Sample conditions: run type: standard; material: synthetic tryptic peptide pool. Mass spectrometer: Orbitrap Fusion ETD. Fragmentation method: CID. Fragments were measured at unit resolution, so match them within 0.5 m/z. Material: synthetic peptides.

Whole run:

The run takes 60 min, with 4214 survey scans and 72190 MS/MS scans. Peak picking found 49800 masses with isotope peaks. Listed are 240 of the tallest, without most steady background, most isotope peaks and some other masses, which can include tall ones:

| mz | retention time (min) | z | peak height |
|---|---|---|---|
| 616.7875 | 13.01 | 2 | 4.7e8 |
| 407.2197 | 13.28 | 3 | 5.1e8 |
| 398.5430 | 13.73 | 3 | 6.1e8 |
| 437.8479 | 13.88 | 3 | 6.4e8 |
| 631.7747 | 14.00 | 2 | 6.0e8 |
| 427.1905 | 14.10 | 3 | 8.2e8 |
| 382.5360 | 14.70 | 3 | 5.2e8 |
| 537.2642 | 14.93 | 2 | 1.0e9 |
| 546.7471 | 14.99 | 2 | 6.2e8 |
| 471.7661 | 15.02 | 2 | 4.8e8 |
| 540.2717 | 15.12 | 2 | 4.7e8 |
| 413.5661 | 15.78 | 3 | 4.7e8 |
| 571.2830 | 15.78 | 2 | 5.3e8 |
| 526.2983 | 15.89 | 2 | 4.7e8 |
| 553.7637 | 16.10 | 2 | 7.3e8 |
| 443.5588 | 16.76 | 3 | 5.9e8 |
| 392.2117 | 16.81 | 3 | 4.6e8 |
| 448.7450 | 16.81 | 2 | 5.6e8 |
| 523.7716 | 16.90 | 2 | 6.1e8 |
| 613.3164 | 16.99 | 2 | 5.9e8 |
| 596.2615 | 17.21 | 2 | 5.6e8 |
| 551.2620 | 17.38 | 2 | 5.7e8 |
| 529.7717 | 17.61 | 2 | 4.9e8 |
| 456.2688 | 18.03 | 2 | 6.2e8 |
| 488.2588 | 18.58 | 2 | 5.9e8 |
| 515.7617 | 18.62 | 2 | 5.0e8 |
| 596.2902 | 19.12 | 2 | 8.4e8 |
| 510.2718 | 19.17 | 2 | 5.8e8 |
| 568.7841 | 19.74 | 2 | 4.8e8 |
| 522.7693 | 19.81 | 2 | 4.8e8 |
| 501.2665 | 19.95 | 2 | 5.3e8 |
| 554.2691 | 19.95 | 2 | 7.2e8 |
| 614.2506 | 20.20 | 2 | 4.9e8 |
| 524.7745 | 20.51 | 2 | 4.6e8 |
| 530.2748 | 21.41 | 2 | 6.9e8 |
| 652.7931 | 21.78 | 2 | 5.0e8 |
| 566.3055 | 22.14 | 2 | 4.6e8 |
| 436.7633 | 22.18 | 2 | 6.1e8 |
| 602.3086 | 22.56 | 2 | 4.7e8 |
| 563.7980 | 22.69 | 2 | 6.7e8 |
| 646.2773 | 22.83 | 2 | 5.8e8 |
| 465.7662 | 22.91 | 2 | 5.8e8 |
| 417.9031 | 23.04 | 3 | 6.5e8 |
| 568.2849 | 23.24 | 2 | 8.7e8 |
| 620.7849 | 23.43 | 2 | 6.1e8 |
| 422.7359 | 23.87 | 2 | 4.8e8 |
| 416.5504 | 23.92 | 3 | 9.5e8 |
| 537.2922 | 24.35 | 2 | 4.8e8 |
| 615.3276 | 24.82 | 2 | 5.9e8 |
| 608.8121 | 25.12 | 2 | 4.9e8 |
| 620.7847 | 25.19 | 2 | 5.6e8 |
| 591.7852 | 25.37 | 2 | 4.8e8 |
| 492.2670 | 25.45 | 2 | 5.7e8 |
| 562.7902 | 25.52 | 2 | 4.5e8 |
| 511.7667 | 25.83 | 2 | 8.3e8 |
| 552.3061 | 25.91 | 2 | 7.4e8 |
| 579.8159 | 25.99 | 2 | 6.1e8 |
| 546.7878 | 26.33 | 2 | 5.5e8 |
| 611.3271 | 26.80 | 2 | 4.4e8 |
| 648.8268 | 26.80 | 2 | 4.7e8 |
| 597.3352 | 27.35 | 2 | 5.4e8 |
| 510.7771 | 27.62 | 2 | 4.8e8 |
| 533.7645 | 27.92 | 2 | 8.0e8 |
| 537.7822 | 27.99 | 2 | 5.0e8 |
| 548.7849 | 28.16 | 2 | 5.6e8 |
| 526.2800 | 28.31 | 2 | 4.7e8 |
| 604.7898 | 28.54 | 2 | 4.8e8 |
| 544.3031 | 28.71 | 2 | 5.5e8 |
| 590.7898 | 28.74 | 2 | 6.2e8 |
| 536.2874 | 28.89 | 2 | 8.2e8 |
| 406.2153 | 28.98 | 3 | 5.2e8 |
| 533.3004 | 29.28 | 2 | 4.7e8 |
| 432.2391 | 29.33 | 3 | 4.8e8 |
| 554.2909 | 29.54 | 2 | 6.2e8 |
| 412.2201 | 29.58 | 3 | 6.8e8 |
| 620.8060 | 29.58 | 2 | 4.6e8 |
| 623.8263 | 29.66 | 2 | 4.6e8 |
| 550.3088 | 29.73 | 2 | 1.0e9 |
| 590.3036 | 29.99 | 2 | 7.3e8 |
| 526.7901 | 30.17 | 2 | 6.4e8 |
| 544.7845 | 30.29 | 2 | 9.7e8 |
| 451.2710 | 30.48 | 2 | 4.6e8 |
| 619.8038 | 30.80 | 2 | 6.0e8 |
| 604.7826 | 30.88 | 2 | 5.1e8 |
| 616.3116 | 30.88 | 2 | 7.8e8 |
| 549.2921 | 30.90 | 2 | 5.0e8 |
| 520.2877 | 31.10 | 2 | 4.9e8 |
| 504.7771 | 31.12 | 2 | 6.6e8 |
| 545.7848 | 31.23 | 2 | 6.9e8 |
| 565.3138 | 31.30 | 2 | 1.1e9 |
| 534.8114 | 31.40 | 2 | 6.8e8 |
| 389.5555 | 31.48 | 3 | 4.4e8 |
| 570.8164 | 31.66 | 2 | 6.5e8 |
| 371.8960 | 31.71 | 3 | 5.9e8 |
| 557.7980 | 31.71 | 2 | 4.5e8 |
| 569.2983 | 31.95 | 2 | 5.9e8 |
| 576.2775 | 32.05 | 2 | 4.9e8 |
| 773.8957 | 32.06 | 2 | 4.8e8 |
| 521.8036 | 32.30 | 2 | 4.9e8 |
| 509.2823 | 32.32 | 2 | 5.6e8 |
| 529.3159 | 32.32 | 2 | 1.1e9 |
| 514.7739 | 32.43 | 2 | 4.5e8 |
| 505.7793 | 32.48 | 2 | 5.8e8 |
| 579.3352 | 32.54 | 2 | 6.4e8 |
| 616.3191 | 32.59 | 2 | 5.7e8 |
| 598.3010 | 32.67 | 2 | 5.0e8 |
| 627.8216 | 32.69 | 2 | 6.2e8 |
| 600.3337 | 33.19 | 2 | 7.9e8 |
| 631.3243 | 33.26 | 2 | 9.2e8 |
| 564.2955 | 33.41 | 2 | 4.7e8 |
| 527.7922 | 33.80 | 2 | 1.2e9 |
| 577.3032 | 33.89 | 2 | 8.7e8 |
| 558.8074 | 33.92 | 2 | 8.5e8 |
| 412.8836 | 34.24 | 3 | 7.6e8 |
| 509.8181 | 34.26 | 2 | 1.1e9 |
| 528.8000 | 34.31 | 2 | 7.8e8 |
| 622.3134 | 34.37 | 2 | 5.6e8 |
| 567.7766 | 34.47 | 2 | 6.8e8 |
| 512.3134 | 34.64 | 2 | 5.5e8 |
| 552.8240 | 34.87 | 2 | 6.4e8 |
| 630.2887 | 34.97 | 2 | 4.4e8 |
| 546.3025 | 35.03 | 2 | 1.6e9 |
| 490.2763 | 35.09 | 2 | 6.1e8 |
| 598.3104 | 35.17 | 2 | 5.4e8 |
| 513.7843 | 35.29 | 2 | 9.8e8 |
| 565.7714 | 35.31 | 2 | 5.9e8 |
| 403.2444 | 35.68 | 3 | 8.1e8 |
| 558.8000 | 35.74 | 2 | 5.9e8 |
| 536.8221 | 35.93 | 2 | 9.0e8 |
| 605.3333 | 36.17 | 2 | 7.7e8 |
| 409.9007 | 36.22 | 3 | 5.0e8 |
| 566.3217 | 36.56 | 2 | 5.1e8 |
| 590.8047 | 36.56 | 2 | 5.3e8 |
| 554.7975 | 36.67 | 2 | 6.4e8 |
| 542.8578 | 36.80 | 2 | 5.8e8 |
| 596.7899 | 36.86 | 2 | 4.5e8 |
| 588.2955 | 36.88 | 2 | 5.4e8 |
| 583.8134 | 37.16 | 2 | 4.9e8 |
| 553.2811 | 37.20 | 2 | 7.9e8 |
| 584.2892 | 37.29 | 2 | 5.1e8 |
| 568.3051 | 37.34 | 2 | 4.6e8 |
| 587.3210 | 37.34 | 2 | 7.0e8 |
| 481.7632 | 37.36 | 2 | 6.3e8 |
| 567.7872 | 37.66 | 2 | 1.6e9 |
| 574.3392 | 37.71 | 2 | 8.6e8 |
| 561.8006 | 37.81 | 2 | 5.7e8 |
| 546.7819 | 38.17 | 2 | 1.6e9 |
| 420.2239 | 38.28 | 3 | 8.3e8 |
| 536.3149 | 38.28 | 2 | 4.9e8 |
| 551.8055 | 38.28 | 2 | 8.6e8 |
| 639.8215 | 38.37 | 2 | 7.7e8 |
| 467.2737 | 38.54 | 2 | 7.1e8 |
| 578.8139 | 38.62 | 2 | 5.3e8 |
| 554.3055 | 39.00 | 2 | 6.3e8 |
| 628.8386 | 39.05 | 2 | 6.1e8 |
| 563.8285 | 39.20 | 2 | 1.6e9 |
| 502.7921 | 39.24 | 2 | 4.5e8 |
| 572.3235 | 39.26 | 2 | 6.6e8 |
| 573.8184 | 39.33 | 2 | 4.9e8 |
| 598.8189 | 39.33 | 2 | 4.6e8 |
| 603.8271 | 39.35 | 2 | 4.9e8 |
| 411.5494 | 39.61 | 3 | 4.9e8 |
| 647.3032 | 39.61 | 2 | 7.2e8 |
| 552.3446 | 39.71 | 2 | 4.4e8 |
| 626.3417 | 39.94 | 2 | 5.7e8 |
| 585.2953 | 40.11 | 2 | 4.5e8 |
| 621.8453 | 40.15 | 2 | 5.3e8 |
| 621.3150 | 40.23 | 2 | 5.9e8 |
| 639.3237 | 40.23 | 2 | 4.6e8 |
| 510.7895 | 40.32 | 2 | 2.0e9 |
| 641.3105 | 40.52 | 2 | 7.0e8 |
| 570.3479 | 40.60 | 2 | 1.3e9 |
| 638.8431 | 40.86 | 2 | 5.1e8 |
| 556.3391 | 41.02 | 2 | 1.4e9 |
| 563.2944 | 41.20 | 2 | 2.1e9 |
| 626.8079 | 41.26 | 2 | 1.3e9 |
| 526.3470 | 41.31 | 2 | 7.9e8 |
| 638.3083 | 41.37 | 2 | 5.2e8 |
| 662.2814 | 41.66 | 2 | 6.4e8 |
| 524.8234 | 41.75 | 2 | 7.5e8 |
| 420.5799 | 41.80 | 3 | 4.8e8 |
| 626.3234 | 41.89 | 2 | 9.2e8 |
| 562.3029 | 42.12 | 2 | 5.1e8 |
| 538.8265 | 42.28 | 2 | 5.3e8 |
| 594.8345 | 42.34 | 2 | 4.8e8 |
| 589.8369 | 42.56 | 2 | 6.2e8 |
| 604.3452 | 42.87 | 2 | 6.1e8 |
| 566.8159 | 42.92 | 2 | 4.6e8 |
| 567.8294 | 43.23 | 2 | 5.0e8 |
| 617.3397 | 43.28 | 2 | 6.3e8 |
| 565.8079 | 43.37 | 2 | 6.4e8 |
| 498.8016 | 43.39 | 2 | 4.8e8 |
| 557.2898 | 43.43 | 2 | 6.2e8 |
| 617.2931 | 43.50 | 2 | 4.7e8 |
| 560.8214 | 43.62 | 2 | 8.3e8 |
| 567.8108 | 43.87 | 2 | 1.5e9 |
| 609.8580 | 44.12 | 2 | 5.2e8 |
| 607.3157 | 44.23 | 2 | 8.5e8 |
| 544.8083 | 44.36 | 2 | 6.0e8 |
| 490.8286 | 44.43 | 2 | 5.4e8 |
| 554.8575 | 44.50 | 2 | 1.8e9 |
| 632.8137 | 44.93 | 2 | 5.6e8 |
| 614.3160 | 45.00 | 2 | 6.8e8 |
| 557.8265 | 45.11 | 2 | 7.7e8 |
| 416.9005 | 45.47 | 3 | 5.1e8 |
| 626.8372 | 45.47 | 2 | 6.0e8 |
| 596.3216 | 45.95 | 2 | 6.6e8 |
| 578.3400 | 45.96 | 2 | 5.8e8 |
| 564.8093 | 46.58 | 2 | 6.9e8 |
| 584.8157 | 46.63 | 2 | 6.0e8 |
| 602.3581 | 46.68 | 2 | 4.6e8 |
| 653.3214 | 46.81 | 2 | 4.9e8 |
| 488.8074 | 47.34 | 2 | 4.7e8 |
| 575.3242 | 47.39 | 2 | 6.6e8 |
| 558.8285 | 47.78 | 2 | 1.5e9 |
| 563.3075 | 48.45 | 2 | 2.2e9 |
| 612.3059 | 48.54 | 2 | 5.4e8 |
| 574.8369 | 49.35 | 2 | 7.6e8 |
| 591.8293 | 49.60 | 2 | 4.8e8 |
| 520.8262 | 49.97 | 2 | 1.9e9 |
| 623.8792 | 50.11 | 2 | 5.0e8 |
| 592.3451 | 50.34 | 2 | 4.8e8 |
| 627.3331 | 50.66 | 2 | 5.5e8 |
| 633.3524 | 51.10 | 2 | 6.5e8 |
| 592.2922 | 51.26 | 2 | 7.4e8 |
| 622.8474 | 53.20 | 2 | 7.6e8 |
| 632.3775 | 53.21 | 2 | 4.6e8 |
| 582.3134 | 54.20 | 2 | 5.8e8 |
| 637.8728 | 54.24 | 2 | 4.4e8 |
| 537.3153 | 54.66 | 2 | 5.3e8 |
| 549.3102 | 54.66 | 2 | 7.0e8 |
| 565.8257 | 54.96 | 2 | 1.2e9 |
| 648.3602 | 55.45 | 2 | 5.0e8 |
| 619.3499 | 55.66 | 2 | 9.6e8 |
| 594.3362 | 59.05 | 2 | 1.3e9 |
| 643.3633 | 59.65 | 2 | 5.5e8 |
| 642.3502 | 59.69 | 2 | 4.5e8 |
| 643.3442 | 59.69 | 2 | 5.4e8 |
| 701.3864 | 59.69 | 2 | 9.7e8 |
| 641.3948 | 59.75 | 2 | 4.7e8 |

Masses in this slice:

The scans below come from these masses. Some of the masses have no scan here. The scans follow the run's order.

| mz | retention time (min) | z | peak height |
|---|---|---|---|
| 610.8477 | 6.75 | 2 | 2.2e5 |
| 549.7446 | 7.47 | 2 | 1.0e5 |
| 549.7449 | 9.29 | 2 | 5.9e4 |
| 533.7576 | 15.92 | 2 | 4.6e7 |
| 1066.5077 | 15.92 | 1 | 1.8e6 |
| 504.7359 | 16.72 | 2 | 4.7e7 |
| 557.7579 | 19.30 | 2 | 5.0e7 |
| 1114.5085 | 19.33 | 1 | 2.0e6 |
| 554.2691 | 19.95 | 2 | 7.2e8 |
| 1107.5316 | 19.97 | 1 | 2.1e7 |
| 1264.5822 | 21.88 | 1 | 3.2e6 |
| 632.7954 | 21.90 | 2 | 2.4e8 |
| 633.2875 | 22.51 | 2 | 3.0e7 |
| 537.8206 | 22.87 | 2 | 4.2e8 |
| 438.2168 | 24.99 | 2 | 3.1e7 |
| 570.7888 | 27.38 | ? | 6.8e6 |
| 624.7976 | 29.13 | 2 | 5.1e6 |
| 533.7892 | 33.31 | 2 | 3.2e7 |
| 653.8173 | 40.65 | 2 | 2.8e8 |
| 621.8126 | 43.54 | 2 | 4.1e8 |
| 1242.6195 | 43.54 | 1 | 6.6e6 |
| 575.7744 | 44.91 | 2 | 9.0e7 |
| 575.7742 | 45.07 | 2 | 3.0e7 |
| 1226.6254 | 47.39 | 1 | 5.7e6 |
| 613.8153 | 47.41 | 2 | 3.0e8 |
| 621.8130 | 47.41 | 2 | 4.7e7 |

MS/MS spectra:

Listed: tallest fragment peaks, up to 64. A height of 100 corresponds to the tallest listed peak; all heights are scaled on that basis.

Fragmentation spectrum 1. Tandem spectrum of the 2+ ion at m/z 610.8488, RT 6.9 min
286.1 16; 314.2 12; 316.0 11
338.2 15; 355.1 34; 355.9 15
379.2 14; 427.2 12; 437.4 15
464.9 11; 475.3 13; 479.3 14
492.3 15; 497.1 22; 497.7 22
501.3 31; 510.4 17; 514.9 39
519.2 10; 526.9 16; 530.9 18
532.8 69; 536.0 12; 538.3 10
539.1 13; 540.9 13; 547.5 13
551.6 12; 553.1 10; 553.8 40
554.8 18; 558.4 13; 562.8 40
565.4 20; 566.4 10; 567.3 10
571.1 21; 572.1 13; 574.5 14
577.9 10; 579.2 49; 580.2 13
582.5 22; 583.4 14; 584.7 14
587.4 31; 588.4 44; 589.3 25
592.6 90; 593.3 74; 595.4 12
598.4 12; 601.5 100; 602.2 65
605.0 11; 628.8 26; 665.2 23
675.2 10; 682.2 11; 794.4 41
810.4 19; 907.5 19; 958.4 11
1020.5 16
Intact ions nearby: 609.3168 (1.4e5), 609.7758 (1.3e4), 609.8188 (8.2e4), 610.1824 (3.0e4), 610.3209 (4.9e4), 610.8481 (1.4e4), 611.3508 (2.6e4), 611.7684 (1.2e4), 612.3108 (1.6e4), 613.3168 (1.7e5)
Peak assignments: {"a3": 286.1, "b3": 314.2, "y2": 338.2, "b4": 427.2, "y3": 437.4, "b5-H2O": 538.3, "precursor-H2O++": 601.5, "y5": 665.2, "y6": 794.4, "y7": 907.5, "y8": 1020.5}
Possible sequences:
  LSLLEDIVYR - almost certain, 99%

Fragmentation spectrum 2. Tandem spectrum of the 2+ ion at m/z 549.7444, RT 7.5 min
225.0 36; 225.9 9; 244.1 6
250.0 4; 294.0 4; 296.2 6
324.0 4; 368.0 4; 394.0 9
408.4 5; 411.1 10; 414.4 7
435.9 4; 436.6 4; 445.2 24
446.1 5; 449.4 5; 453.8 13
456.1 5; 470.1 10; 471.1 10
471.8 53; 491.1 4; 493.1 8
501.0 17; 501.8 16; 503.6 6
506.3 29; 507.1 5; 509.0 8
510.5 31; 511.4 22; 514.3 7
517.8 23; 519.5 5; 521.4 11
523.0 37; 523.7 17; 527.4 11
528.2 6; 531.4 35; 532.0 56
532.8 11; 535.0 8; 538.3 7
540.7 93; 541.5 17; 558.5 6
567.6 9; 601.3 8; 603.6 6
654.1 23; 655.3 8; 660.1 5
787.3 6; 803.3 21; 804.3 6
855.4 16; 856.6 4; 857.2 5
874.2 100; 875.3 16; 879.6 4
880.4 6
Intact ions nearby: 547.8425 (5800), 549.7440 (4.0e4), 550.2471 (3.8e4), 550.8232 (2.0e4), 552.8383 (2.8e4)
Peak assignments: {"b2": 225.0, "y2": 244.1, "b3": 296.2, "b4": 411.1, "y4": 445.2, "y4 isotope": 446.1, "y9++": 506.3, "precursor-H2O++": 540.7, "b6": 654.1, "b6 isotope": 655.3, "y7": 803.3, "y7 isotope": 804.3, "b8": 855.4, "y8-NH3": 857.2, "y8": 874.2, "y8 isotope": 875.3}
Possible sequences:
  SHADQDSNPK - almost certain, 99%

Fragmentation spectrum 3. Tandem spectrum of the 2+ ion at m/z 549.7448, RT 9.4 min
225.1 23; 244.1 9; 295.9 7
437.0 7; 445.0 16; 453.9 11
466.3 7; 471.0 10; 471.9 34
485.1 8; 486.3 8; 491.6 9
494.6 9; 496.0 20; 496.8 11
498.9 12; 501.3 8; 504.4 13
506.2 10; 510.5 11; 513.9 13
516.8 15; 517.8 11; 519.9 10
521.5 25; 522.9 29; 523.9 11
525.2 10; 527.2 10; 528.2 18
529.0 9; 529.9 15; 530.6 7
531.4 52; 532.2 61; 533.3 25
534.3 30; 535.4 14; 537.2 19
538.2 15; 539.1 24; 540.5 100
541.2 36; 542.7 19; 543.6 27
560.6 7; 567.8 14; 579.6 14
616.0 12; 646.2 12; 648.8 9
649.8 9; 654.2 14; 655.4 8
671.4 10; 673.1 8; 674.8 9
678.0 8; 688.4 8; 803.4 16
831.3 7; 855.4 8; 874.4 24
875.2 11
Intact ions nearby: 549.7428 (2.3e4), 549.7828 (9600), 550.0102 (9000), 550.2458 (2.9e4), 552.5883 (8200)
Same precursor as scan 2, but 2 min later. Recurring here: that scan's b2, b6, y2, y7, y8 and y9++.
Peak assignments: {"b2": 225.1, "y2": 244.1, "y9++": 506.2, "precursor-H2O++": 540.5, "b6": 654.2, "y6": 688.4, "y7": 803.4, "y8": 874.4, "y8 isotope": 875.2}
Possible sequences:
  SHADQDSNPK - almost certain, 99%

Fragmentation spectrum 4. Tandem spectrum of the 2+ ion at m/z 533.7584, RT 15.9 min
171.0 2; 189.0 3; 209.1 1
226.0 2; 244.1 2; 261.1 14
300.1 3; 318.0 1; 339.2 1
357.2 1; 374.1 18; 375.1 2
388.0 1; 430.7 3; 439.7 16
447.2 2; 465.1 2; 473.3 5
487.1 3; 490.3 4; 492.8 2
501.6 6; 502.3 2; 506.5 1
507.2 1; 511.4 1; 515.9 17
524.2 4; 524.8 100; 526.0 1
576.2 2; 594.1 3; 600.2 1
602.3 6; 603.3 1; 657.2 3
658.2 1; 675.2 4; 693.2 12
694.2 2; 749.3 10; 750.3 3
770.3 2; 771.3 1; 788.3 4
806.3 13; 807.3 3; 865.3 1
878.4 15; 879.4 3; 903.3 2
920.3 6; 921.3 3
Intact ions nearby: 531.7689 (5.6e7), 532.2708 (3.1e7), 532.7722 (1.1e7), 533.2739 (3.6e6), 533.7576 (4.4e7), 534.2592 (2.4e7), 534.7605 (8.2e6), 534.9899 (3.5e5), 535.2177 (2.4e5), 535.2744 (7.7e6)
Peak assignments: {"b2": 189.0, "y2": 261.1, "b3-H2O": 300.1, "y3": 374.1, "y3 isotope": 375.1, "y7++": 439.7, "b4": 465.1, "y4": 487.1, "precursor-H2O++": 524.8, "y5": 602.3, "y5 isotope": 603.3, "b6-H2O": 675.2, "b6": 693.2, "b6 isotope": 694.2, "y6": 749.3, "y6 isotope": 750.3, "b7-H2O": 788.3, "b7": 806.3, "b7 isotope": 807.3, "y7": 878.4, "y7 isotope": 879.4, "b8-NH3": 903.3, "b8": 920.3, "b8 isotope": 921.3}
Possible sequences:
  TSEM[Oxidation]DLINK - almost certain, 99%

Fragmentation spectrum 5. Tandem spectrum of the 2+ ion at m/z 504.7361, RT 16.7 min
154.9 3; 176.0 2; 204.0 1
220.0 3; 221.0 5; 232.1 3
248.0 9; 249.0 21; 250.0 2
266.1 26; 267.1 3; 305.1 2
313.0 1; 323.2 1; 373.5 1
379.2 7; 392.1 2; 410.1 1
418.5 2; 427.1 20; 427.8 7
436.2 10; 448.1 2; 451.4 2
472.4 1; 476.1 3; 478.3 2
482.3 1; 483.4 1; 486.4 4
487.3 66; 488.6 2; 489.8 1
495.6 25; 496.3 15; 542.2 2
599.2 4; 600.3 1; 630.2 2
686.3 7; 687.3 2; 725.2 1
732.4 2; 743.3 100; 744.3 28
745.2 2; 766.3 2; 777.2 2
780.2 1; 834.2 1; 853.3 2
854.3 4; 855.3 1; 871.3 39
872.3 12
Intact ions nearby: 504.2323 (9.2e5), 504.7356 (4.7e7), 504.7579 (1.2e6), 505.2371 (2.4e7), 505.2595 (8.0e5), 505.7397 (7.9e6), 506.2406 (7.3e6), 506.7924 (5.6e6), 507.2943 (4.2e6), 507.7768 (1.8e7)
Peak assignments: {"y2": 232.1, "b2-H2O": 248.0, "b2-NH3": 249.0, "b2": 266.1, "y3": 379.2, "y8-H2O++": 427.1, "y8++": 436.2, "precursor-H2O++": 495.6, "y5": 599.2, "y5 isotope": 600.3, "y6": 686.3, "y6 isotope": 687.3, "y7": 743.3, "y7 isotope": 744.3, "y8-NH3": 854.3, "y8-NH3 isotope": 855.3, "y8": 871.3, "y8 isotope": 872.3}
Possible sequences:
  HQGSGYFGR - almost certain, 99%

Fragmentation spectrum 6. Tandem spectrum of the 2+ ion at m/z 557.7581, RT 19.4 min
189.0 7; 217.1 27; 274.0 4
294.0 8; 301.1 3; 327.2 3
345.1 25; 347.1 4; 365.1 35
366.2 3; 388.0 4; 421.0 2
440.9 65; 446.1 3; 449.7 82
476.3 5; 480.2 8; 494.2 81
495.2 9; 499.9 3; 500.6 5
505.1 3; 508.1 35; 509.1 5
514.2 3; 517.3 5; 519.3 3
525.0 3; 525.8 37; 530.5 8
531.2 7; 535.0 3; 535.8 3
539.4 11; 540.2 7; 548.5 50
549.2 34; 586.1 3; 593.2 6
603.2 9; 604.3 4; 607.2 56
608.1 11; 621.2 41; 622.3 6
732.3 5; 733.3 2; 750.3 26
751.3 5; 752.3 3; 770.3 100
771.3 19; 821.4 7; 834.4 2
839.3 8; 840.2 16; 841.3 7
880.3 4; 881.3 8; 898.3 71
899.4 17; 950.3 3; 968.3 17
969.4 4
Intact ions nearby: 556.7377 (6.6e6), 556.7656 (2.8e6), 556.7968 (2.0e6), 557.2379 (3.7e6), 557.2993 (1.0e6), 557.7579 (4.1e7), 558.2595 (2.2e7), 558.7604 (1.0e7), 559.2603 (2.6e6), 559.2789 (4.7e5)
Peak assignments: {"a2": 189.0, "b2": 217.1, "y2": 294.0, "b3-H2O": 327.2, "b3": 345.1, "y3-H2O": 347.1, "y3": 365.1, "y3 isotope": 366.2, "y7++": 449.7, "a4": 480.2, "y4": 494.2, "y4 isotope": 495.2, "b4": 508.1, "b4 isotope": 509.1, "y8++": 514.2, "precursor-H2O++": 548.5, "a5": 593.2, "b5-H2O": 603.2, "y5": 607.2, "y5 isotope": 608.1, "b5": 621.2, "b5 isotope": 622.3, "b6-H2O": 732.3, "b6": 750.3, "b6 isotope": 751.3, "y6": 770.3, "y6 isotope": 771.3, "b7": 821.4, "y7-H2O": 880.3, "y7-NH3": 881.3, "y7": 898.3, "y7 isotope": 899.4, "b8-H2O": 950.3, "b8": 968.3, "b8 isotope": 969.4}
Possible sequences:
  SEQYLEAM[Oxidation]K - almost certain, 99%

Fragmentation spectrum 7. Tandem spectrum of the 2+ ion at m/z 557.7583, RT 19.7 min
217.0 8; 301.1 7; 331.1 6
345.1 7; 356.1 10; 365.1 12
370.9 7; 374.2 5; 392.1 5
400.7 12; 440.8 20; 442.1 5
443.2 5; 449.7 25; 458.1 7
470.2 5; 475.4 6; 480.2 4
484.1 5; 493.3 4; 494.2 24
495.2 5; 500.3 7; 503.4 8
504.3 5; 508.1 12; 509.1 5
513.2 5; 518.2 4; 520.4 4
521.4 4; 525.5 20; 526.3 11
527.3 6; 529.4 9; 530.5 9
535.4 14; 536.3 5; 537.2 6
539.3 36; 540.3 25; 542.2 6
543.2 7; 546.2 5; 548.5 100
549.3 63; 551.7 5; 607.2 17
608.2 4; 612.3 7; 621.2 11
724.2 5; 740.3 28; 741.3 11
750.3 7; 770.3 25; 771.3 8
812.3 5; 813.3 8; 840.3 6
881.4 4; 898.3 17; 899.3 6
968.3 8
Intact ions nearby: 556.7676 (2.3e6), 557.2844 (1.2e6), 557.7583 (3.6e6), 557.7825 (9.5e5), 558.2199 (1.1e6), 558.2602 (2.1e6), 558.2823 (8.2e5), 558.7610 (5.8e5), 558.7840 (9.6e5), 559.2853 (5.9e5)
Same precursor as scan 6 and at about the same time. Shared peaks include that scan's b6, b8, y3, y4, y5, y6, y7 and y7++.
Peak assignments: {"b2": 217.0, "b3": 345.1, "y3": 365.1, "y7-H2O++": 440.8, "y7++": 449.7, "y4": 494.2, "y4 isotope": 495.2, "b4": 508.1, "b4 isotope": 509.1, "precursor-H2O++": 548.5, "y5": 607.2, "y5 isotope": 608.2, "b5": 621.2, "b6": 750.3, "y6": 770.3, "y6 isotope": 771.3, "y7-NH3": 881.4, "y7": 898.3, "y7 isotope": 899.3, "b8": 968.3}
Possible sequences:
  SEQYLEAM[Oxidation]K - almost certain, 99%

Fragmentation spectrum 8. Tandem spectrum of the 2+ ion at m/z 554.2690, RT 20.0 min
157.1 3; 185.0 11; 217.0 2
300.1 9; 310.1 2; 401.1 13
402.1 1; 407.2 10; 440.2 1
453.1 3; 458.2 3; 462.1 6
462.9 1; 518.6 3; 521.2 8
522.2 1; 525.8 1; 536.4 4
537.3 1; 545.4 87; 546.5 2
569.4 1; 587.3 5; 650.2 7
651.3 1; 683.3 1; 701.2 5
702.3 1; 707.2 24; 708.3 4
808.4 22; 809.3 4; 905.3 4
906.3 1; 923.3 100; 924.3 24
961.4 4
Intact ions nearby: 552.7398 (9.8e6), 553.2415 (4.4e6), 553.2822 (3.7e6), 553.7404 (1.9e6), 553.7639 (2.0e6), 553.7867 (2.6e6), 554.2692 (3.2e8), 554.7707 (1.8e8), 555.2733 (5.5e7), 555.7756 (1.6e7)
Peak assignments: {"a2": 157.1, "b2": 185.0, "b3": 300.1, "y2": 310.1, "b4": 401.1, "b4 isotope": 402.1, "y3": 407.2, "b5-H2O": 440.2, "y8-H2O++": 453.1, "b5": 458.2, "y8++": 462.1, "y9++": 518.6, "y4": 521.2, "y4 isotope": 522.2, "precursor-H2O++": 545.4, "b6": 587.3, "y5": 650.2, "y5 isotope": 651.3, "b7-H2O": 683.3, "b7": 701.2, "b7 isotope": 702.3, "y6": 707.2, "y6 isotope": 708.3, "y7": 808.4, "y7 isotope": 809.3, "y8-H2O": 905.3, "y8": 923.3, "y8 isotope": 924.3, "b9": 961.4}
Possible sequences:
  AIDTGENPYK - almost certain, 99%

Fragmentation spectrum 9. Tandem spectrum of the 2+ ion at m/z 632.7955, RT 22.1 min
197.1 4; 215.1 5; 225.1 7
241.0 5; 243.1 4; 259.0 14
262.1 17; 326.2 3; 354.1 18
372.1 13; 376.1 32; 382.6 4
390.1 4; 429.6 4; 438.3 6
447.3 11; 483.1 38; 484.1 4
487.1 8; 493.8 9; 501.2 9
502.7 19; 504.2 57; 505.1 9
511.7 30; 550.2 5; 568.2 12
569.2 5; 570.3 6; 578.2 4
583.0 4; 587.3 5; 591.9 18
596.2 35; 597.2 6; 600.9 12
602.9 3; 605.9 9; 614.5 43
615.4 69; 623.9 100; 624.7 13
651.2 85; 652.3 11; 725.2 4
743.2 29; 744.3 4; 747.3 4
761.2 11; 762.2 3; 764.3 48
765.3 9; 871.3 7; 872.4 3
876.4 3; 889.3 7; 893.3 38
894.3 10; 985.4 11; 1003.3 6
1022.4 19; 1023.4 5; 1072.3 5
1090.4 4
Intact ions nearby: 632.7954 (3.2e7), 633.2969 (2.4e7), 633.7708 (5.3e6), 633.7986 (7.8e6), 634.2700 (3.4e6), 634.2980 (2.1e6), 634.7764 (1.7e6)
Peak assignments: {"a2": 215.1, "b2-H2O": 225.1, "b2": 243.1, "y2": 262.1, "y5++": 326.2, "b3-H2O": 354.1, "b3": 372.1, "y3": 376.1, "y6++": 382.6, "y7++": 447.3, "b4-H2O": 483.1, "y4-NH3": 487.1, "b4": 501.2, "y8-H2O++": 502.7, "y4": 504.2, "y4 isotope": 505.1, "y8++": 511.7, "y9++": 568.2, "b5-H2O": 596.2, "precursor-H2O++": 623.9, "y5": 651.2, "y5 isotope": 652.3, "b6-H2O": 743.2, "y6-NH3": 747.3, "b6": 761.2, "b6 isotope": 762.2, "y6": 764.3, "y6 isotope": 765.3, "b7-H2O": 871.3, "y7-NH3": 876.4, "b7": 889.3, "y7": 893.3, "y7 isotope": 894.3, "b8-H2O": 985.4, "b8": 1003.3, "y8": 1022.4, "y8 isotope": 1023.4, "b9-H2O": 1072.3, "b9": 1090.4}
Possible sequences:
  ELEELM[Oxidation]QNSR - almost certain, 99%

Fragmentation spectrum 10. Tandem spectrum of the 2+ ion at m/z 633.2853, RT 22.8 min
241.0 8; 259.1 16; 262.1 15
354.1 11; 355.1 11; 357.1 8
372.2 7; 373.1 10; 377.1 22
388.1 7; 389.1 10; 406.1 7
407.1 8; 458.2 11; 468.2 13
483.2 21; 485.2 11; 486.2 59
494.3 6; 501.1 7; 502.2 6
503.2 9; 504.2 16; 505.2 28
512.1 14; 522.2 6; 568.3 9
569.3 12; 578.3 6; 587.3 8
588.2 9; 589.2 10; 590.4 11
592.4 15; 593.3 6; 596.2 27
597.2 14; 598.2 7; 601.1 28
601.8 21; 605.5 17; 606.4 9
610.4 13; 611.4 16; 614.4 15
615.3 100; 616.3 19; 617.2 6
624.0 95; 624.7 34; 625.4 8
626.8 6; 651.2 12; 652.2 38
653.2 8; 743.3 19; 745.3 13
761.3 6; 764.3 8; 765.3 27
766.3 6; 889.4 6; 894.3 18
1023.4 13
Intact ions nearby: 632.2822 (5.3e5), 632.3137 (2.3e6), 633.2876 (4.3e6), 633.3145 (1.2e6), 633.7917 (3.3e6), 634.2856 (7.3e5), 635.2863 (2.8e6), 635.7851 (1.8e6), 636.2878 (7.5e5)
Compared with scan 9, this peptide measures about 0.98 Da heavier. The peaks in common include that scan's b3, b4, b6, b7 and y2.
Peak assignments: {"y2": 262.1, "b3-H2O": 354.1, "b3": 372.2, "y3": 377.1, "b4-H2O": 483.2, "b4": 501.1, "y4": 505.2, "b5-H2O": 596.2, "b5-H2O isotope": 597.2, "b5": 614.4, "precursor-H2O++": 624.0, "y5": 652.2, "y5 isotope": 653.2, "b6-H2O": 743.3, "b6": 761.3, "y6": 765.3, "y6 isotope": 766.3, "b7": 889.4, "y7": 894.3, "y8": 1023.4}
Possible sequences:
  ELEELM[Oxidation]QN[Deamidated]SR - highly likely, 95%

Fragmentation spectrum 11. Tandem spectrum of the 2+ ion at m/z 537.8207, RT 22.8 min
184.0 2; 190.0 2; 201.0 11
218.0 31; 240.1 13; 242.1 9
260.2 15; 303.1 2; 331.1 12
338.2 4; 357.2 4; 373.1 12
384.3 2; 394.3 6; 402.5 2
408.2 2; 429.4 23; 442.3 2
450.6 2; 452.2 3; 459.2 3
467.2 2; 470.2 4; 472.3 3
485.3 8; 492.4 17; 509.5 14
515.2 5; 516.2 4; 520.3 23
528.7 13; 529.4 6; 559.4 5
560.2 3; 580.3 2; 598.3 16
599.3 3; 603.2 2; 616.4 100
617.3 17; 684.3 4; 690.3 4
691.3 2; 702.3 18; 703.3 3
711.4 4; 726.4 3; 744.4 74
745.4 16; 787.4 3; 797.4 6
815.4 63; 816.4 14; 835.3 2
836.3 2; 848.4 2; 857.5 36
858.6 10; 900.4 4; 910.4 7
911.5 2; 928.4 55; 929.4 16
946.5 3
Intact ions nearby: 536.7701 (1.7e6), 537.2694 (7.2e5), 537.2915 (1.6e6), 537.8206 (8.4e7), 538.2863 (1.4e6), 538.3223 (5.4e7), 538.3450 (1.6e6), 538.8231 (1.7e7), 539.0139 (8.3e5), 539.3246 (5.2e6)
Peak assignments: {"a2": 190.0, "b2-NH3": 201.0, "b2": 218.0, "y2-H2O": 242.1, "y2": 260.2, "a3": 303.1, "b3": 331.1, "y3 or y7++": 373.1, "y8++": 429.4, "b4": 459.2, "y4": 472.3, "y9++": 509.5, "b5": 516.2, "precursor-H2O++": 528.7, "y5": 559.4, "y6-H2O": 598.3, "b6": 603.2, "y6": 616.4, "y6 isotope": 617.3, "b7-H2O": 684.3, "b7": 702.3, "b7 isotope": 703.3, "y7-H2O": 726.4, "y7": 744.4, "y7 isotope": 745.4, "a8": 787.4, "b8-H2O": 797.4, "b8": 815.4, "b8 isotope": 816.4, "y8": 857.5, "y8 isotope": 858.6, "a9": 900.4, "b9-H2O": 910.4, "b9": 928.4, "b9 isotope": 929.4}
Possible sequences:
  GC[Carbamidomethyl]IKGSVLIK - almost certain, 99%

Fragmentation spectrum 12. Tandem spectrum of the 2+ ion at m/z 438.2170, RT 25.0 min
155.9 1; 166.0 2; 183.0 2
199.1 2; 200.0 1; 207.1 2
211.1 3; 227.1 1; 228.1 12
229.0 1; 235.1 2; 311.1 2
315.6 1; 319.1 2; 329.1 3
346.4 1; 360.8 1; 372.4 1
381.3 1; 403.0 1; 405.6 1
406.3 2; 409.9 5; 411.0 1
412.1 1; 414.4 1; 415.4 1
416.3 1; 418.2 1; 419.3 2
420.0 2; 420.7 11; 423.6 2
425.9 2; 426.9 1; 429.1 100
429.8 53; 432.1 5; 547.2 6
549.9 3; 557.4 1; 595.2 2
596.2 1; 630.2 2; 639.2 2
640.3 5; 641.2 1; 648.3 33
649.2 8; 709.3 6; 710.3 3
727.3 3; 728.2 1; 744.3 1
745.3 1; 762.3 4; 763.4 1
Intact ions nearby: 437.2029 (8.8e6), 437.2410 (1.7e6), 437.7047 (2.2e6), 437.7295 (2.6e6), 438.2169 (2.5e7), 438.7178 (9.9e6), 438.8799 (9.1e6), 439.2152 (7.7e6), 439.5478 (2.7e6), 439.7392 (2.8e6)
Peak assignments: {"b2-NH3": 211.1, "b2": 228.1, "b3": 329.1, "precursor-H2O++": 429.1, "y3": 432.1, "y4": 547.2, "y5": 648.3, "y5 isotope": 649.2, "y6": 762.3, "y6 isotope": 763.4}
Possible sequences:
  LNTDLYH - almost certain, 99%

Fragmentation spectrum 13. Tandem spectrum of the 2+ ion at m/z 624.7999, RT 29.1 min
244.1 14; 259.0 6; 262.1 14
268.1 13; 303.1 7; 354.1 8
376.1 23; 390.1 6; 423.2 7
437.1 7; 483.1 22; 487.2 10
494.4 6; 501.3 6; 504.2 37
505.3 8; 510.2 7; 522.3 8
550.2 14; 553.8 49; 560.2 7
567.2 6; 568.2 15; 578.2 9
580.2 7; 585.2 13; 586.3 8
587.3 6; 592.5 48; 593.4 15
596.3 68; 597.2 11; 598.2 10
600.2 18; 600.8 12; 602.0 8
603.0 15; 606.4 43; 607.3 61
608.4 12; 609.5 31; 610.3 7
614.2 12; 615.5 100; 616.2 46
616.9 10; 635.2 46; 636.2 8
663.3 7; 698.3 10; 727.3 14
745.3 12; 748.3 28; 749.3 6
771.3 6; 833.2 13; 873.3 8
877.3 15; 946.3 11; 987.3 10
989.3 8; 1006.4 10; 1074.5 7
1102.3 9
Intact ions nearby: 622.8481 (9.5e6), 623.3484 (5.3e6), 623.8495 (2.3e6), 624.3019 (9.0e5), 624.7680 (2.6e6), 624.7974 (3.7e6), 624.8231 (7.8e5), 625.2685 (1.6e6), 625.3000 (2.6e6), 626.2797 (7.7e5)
Against scan 9, the neutral mass is about 15.99 Da lighter. Recurring here: scan 9's b4, y2, y3 and y4. Shifted by that mass: scan 9's b6 to 745.3, b7 to 873.3, b8 to 987.3, b9 to 1074.5, y5 to 635.2.
Peak assignments: {"y2-H2O": 244.1, "y2": 262.1, "b3-H2O": 354.1, "y3": 376.1, "b4-H2O": 483.1, "y4-NH3": 487.2, "b4": 501.3, "y4": 504.2, "y4 isotope": 505.3, "y9++": 560.2, "b5-H2O": 596.3, "b5-H2O isotope": 597.2, "b5": 614.2, "precursor-H2O++": 615.5, "y5": 635.2, "y5 isotope": 636.2, "b6-H2O": 727.3, "b6": 745.3, "y6": 748.3, "y6 isotope": 749.3, "b7": 873.3, "y7": 877.3, "b8": 987.3, "y8-NH3": 989.3, "y8": 1006.4, "b9": 1074.5}
Possible sequences:
  ELEELMQNSR - almost certain, 99%

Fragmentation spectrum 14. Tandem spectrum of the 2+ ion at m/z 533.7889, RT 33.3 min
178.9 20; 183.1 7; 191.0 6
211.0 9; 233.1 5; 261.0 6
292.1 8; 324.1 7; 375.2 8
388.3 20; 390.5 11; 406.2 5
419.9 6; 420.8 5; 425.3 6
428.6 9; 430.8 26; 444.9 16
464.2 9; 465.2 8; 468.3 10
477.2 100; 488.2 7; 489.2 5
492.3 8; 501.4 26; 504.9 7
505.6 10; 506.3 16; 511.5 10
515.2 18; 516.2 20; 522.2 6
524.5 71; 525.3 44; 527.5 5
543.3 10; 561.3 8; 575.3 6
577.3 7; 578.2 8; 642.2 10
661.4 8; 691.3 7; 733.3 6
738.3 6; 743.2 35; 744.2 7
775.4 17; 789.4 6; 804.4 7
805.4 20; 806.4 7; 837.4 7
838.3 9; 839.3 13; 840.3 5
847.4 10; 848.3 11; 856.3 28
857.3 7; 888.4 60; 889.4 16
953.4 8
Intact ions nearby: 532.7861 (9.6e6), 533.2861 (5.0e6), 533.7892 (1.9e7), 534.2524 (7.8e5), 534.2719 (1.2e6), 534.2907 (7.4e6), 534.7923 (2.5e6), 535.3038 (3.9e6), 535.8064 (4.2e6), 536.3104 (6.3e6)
Peak assignments: {"y1": 178.9, "a2": 183.1, "b2": 211.0, "y2": 292.1, "b3": 324.1, "y3": 406.2, "b4": 425.3, "y7++": 428.6, "b8++": 444.9, "y8-H2O++": 468.3, "y8++": 477.2, "b5-H2O": 506.3, "precursor-H2O++": 524.5, "y4": 543.3, "y5": 642.2, "b6": 661.4, "y6": 743.2, "y6 isotope": 744.2, "b7": 775.4, "y7-H2O": 838.3, "y7-NH3": 839.3, "y7-NH3 isotope": 840.3, "y7": 856.3, "y7 isotope": 857.3, "b8": 888.4, "b8 isotope": 889.4, "y8": 953.4}
Possible sequences:
  LPITVHNIC[Carbamidomethyl] - almost certain, 99%

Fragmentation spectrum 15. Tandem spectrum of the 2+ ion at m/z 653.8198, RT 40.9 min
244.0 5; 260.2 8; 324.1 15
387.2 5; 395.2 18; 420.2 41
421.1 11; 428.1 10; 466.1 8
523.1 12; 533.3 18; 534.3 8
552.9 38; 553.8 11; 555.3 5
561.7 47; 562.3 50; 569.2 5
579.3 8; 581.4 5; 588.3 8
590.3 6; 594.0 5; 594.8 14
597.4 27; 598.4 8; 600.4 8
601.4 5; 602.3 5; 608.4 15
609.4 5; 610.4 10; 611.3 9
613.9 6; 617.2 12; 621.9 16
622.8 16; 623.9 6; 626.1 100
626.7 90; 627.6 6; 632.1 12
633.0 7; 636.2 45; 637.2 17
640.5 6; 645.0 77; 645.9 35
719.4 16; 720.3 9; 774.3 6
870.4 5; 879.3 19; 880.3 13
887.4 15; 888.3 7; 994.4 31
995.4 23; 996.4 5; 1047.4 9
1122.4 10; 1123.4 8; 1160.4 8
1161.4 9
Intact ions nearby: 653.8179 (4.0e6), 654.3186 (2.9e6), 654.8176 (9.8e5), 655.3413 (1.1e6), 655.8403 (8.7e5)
Peak assignments: {"y2": 260.2, "y3": 420.2, "y3 isotope": 421.1, "b4": 428.1, "y4": 533.3, "y4 isotope": 534.3, "y8-H2O++": 552.9, "y8++": 561.7, "b5": 588.3, "y9++": 597.4, "precursor-H2O++": 645.0, "y5": 719.4, "y5 isotope": 720.3, "b6": 774.3, "b7-NH3": 870.4, "y6": 879.3, "y6 isotope": 880.3, "b7": 887.4, "b7 isotope": 888.3, "y7": 994.4, "y7 isotope": 995.4, "b8": 1047.4, "y8": 1122.4, "y8 isotope": 1123.4, "b9": 1160.4}
Possible sequences:
  LAQDC[Carbamidomethyl]WLC[Carbamidomethyl]LK - almost certain, 99%

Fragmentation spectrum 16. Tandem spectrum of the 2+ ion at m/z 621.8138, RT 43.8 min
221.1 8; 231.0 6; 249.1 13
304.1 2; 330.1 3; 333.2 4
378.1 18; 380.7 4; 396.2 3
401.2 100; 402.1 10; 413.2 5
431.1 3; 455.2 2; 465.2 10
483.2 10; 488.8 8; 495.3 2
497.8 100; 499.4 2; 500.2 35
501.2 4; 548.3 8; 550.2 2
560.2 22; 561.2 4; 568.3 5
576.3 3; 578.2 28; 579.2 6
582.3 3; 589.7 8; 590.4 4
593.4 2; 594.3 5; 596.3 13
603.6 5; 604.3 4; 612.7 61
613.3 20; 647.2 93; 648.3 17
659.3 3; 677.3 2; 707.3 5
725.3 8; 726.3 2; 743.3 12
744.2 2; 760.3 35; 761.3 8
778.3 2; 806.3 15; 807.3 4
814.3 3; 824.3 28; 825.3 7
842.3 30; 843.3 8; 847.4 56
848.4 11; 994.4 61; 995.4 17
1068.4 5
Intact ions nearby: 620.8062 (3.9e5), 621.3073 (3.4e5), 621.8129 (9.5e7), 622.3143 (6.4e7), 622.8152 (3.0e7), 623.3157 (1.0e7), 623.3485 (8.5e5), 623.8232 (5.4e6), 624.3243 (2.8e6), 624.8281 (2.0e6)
Peak assignments: {"a2": 221.1, "b2-H2O": 231.0, "b2": 249.1, "y2": 304.1, "b3-H2O": 378.1, "y6++": 380.7, "b3": 396.2, "y3": 401.2, "y3 isotope": 402.1, "a4": 455.2, "b4-H2O": 465.2, "b4": 483.2, "y8-H2O++": 488.8, "y8++": 497.8, "y4": 500.2, "y4 isotope": 501.2, "y9++": 548.3, "a5": 568.3, "b5-H2O": 578.2, "b5-H2O isotope": 579.2, "b5": 596.3, "precursor-H2O++": 612.7, "y5": 647.2, "y5 isotope": 648.3, "b6-H2O": 725.3, "b6-H2O isotope": 726.3, "b6": 743.3, "b6 isotope": 744.2, "y6": 760.3, "y6 isotope": 761.3, "b7-H2O": 824.3, "b7-H2O isotope": 825.3, "b7": 842.3, "b7 isotope": 843.3, "y7": 847.4, "y7 isotope": 848.4, "y8": 994.4, "y8 isotope": 995.4, "b9": 1068.4}
Possible sequences:
  FTFSIM[Oxidation]VPER - almost certain, 99%

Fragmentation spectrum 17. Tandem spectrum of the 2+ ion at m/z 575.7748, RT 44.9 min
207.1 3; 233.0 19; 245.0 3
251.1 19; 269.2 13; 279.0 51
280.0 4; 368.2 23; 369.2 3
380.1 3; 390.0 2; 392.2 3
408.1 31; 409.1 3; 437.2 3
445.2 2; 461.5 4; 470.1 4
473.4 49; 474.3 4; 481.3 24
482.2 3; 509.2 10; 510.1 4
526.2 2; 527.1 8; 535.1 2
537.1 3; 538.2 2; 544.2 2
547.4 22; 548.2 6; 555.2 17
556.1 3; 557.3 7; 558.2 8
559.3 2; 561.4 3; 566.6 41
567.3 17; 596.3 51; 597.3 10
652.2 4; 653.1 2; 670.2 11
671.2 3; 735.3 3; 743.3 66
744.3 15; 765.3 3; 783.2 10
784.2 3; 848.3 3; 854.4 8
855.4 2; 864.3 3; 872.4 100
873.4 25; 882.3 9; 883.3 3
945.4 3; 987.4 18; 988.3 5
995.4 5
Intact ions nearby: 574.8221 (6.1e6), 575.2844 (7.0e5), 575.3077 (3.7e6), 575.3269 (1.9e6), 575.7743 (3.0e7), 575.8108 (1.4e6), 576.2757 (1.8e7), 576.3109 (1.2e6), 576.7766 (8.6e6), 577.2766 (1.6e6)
Peak assignments: {"y2-H2O or a2": 251.1, "y2": 269.2, "b2": 279.0, "y3": 368.2, "y3 isotope": 369.2, "a3": 380.1, "b3-H2O": 390.0, "b3": 408.1, "b3 isotope": 409.1, "y4": 481.3, "y4 isotope": 482.2, "b4-H2O": 537.1, "b4": 555.2, "b4 isotope": 556.1, "precursor-H2O++": 566.6, "y5": 596.3, "y5 isotope": 597.3, "b5-H2O": 652.2, "b5": 670.2, "b5 isotope": 671.2, "y6": 743.3, "y6 isotope": 744.3, "b6-H2O": 765.3, "b6": 783.2, "b6 isotope": 784.2, "b7-H2O": 864.3, "y7": 872.4, "y7 isotope": 873.4, "b7": 882.3, "b7 isotope": 883.3, "y8": 987.4, "y8 isotope": 988.3, "b8": 995.4}
Possible sequences:
  YDEFDLVLH - almost certain, 99%

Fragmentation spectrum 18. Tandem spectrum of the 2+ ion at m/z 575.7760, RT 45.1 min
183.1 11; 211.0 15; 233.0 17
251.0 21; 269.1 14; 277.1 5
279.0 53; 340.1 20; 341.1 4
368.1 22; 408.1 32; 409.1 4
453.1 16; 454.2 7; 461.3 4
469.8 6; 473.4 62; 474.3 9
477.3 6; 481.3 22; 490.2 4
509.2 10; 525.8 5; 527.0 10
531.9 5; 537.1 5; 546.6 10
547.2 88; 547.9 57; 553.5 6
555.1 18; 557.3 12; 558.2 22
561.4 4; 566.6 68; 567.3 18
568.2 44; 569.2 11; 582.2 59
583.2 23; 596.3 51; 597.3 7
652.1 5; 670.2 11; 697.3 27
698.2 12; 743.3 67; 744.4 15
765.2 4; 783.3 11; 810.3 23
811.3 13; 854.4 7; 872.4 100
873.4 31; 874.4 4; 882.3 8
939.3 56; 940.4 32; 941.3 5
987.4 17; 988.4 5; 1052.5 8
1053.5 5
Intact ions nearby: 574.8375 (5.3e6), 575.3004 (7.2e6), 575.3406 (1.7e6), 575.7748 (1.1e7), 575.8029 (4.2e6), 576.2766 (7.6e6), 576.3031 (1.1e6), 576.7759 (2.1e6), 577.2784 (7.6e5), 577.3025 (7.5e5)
The same precursor as scan 17 and at about the same time. Recurring here: that scan's b7, y2, y3, y4, y5, y6, y7 and y8.
Peak assignments: {"a2": 251.0, "y2": 269.1, "b2": 279.0, "y3": 368.1, "b3": 408.1, "b3 isotope": 409.1, "y4": 481.3, "b4-H2O": 537.1, "b4": 555.1, "precursor-H2O++": 566.6, "y5": 596.3, "y5 isotope": 597.3, "b5-H2O": 652.1, "b5": 670.2, "y6": 743.3, "y6 isotope": 744.4, "b6-H2O": 765.2, "b6": 783.3, "y7": 872.4, "y7 isotope": 873.4, "b7": 882.3, "y8": 987.4, "y8 isotope": 988.4}
Possible sequences:
  YDEFDLVLH - almost certain, 99%

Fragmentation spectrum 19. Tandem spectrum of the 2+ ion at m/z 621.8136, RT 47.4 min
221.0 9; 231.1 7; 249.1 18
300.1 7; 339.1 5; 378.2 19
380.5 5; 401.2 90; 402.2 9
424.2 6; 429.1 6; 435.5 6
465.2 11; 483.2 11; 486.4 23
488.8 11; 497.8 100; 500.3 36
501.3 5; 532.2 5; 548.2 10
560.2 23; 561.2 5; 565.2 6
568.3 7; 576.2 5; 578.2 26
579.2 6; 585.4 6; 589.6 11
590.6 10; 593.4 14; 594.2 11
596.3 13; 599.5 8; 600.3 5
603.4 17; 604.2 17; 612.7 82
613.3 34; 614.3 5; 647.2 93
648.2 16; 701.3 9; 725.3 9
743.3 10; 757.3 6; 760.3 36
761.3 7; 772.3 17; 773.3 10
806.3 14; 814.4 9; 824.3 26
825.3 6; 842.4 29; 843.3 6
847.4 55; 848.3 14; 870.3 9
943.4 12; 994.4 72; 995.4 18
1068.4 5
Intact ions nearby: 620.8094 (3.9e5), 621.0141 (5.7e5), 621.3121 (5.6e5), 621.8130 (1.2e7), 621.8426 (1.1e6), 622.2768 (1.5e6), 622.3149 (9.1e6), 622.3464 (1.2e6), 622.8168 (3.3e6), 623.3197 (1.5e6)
The same precursor as scan 16, but 4 min later. Recurring here: that scan's y3, y4, y5, y6, y7, y8, y8++ and y9++.
Peak assignments: {"a2": 221.0, "b2-H2O": 231.1, "b2": 249.1, "b3-H2O": 378.2, "y3": 401.2, "y3 isotope": 402.2, "y7++": 424.2, "b4-H2O": 465.2, "b4": 483.2, "y8++": 497.8, "y4": 500.3, "y4 isotope": 501.3, "y9++": 548.2, "a5": 568.3, "b5-H2O": 578.2, "b5-H2O isotope": 579.2, "b5": 596.3, "precursor-H2O++": 612.7, "y5": 647.2, "y5 isotope": 648.2, "b6-H2O": 725.3, "b6": 743.3, "y6": 760.3, "y6 isotope": 761.3, "a7": 814.4, "b7-H2O": 824.3, "b7": 842.4, "b7 isotope": 843.3, "y7": 847.4, "y7 isotope": 848.3, "y8": 994.4, "y8 isotope": 995.4, "b9": 1068.4}
Possible sequences:
  FTFSIM[Oxidation]VPER - almost certain, 99%

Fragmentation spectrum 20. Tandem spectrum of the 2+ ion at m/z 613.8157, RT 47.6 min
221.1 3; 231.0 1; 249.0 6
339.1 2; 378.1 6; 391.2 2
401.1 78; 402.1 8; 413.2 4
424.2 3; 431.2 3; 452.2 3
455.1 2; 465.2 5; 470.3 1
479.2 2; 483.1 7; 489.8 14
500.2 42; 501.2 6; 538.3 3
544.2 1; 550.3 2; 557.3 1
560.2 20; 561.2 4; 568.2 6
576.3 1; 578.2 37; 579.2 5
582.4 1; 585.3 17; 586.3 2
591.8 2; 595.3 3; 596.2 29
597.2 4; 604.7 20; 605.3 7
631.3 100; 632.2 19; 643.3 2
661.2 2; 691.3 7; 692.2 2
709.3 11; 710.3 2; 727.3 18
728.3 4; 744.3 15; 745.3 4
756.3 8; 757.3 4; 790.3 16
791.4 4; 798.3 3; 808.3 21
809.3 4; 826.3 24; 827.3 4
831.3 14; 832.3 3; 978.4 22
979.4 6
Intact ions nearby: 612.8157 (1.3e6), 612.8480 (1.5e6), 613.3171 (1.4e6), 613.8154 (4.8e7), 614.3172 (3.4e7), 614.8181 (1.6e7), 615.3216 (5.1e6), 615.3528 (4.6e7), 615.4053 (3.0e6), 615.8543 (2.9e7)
Compared with scan 19, this peptide measures about 16.00 Da lighter. Recurring here: that scan's b2, b5, y3 and y4. Moved by the same mass: that scan's b6 to 727.3, b7 to 826.3, y5 to 631.3, y6 to 744.3, y7 to 831.3.
Peak assignments: {"a2": 221.1, "b2-H2O": 231.0, "b2": 249.0, "b3-H2O": 378.1, "y3": 401.1, "y3 isotope": 402.1, "b4-H2O": 465.2, "y8++": 489.8, "y4": 500.2, "y4 isotope": 501.2, "a5": 568.2, "b5-H2O": 578.2, "b5-H2O isotope": 579.2, "b5": 596.2, "b5 isotope": 597.2, "precursor-H2O++": 604.7, "y5": 631.3, "y5 isotope": 632.2, "b6-H2O": 709.3, "b6-H2O isotope": 710.3, "b6": 727.3, "b6 isotope": 728.3, "y6": 744.3, "y6 isotope": 745.3, "a7": 798.3, "b7-H2O": 808.3, "b7-H2O isotope": 809.3, "b7": 826.3, "b7 isotope": 827.3, "y7": 831.3, "y7 isotope": 832.3, "y8": 978.4, "y8 isotope": 979.4}
Possible sequences:
  FTFSIMVPER - almost certain, 99%

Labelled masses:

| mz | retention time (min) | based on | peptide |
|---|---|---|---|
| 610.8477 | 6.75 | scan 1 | LSLLEDIVYR |
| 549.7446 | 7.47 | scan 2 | SHADQDSNPK |
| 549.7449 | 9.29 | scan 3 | SHADQDSNPK |
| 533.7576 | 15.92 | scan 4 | TSEM[Oxidation]DLINK |
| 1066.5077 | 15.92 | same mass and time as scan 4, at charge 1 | TSEM[Oxidation]DLINK |
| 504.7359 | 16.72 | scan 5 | HQGSGYFGR |
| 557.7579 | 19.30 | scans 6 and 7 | SEQYLEAM[Oxidation]K |
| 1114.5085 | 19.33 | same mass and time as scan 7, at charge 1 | SEQYLEAM[Oxidation]K |
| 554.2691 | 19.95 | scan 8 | AIDTGENPYK |
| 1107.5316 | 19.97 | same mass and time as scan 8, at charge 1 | AIDTGENPYK |
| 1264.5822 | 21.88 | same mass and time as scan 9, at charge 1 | ELEELM[Oxidation]QNSR |
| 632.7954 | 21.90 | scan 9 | ELEELM[Oxidation]QNSR |
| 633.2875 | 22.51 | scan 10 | ELEELM[Oxidation]QN[Deamidated]SR |
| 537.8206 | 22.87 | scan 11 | GC[Carbamidomethyl]IKGSVLIK |
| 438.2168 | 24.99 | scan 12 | LNTDLYH |
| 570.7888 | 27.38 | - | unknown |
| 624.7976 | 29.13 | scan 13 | ELEELMQNSR |
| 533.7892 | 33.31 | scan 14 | LPITVHNIC[Carbamidomethyl] |
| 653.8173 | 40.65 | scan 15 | LAQDC[Carbamidomethyl]WLC[Carbamidomethyl]LK |
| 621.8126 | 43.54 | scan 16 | FTFSIM[Oxidation]VPER |
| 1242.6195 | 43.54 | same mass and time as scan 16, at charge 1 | FTFSIM[Oxidation]VPER |
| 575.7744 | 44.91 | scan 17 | YDEFDLVLH |
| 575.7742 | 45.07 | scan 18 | YDEFDLVLH |
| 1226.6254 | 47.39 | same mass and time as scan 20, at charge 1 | FTFSIMVPER |
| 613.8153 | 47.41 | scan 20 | FTFSIMVPER |
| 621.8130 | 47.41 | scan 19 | FTFSIM[Oxidation]VPER |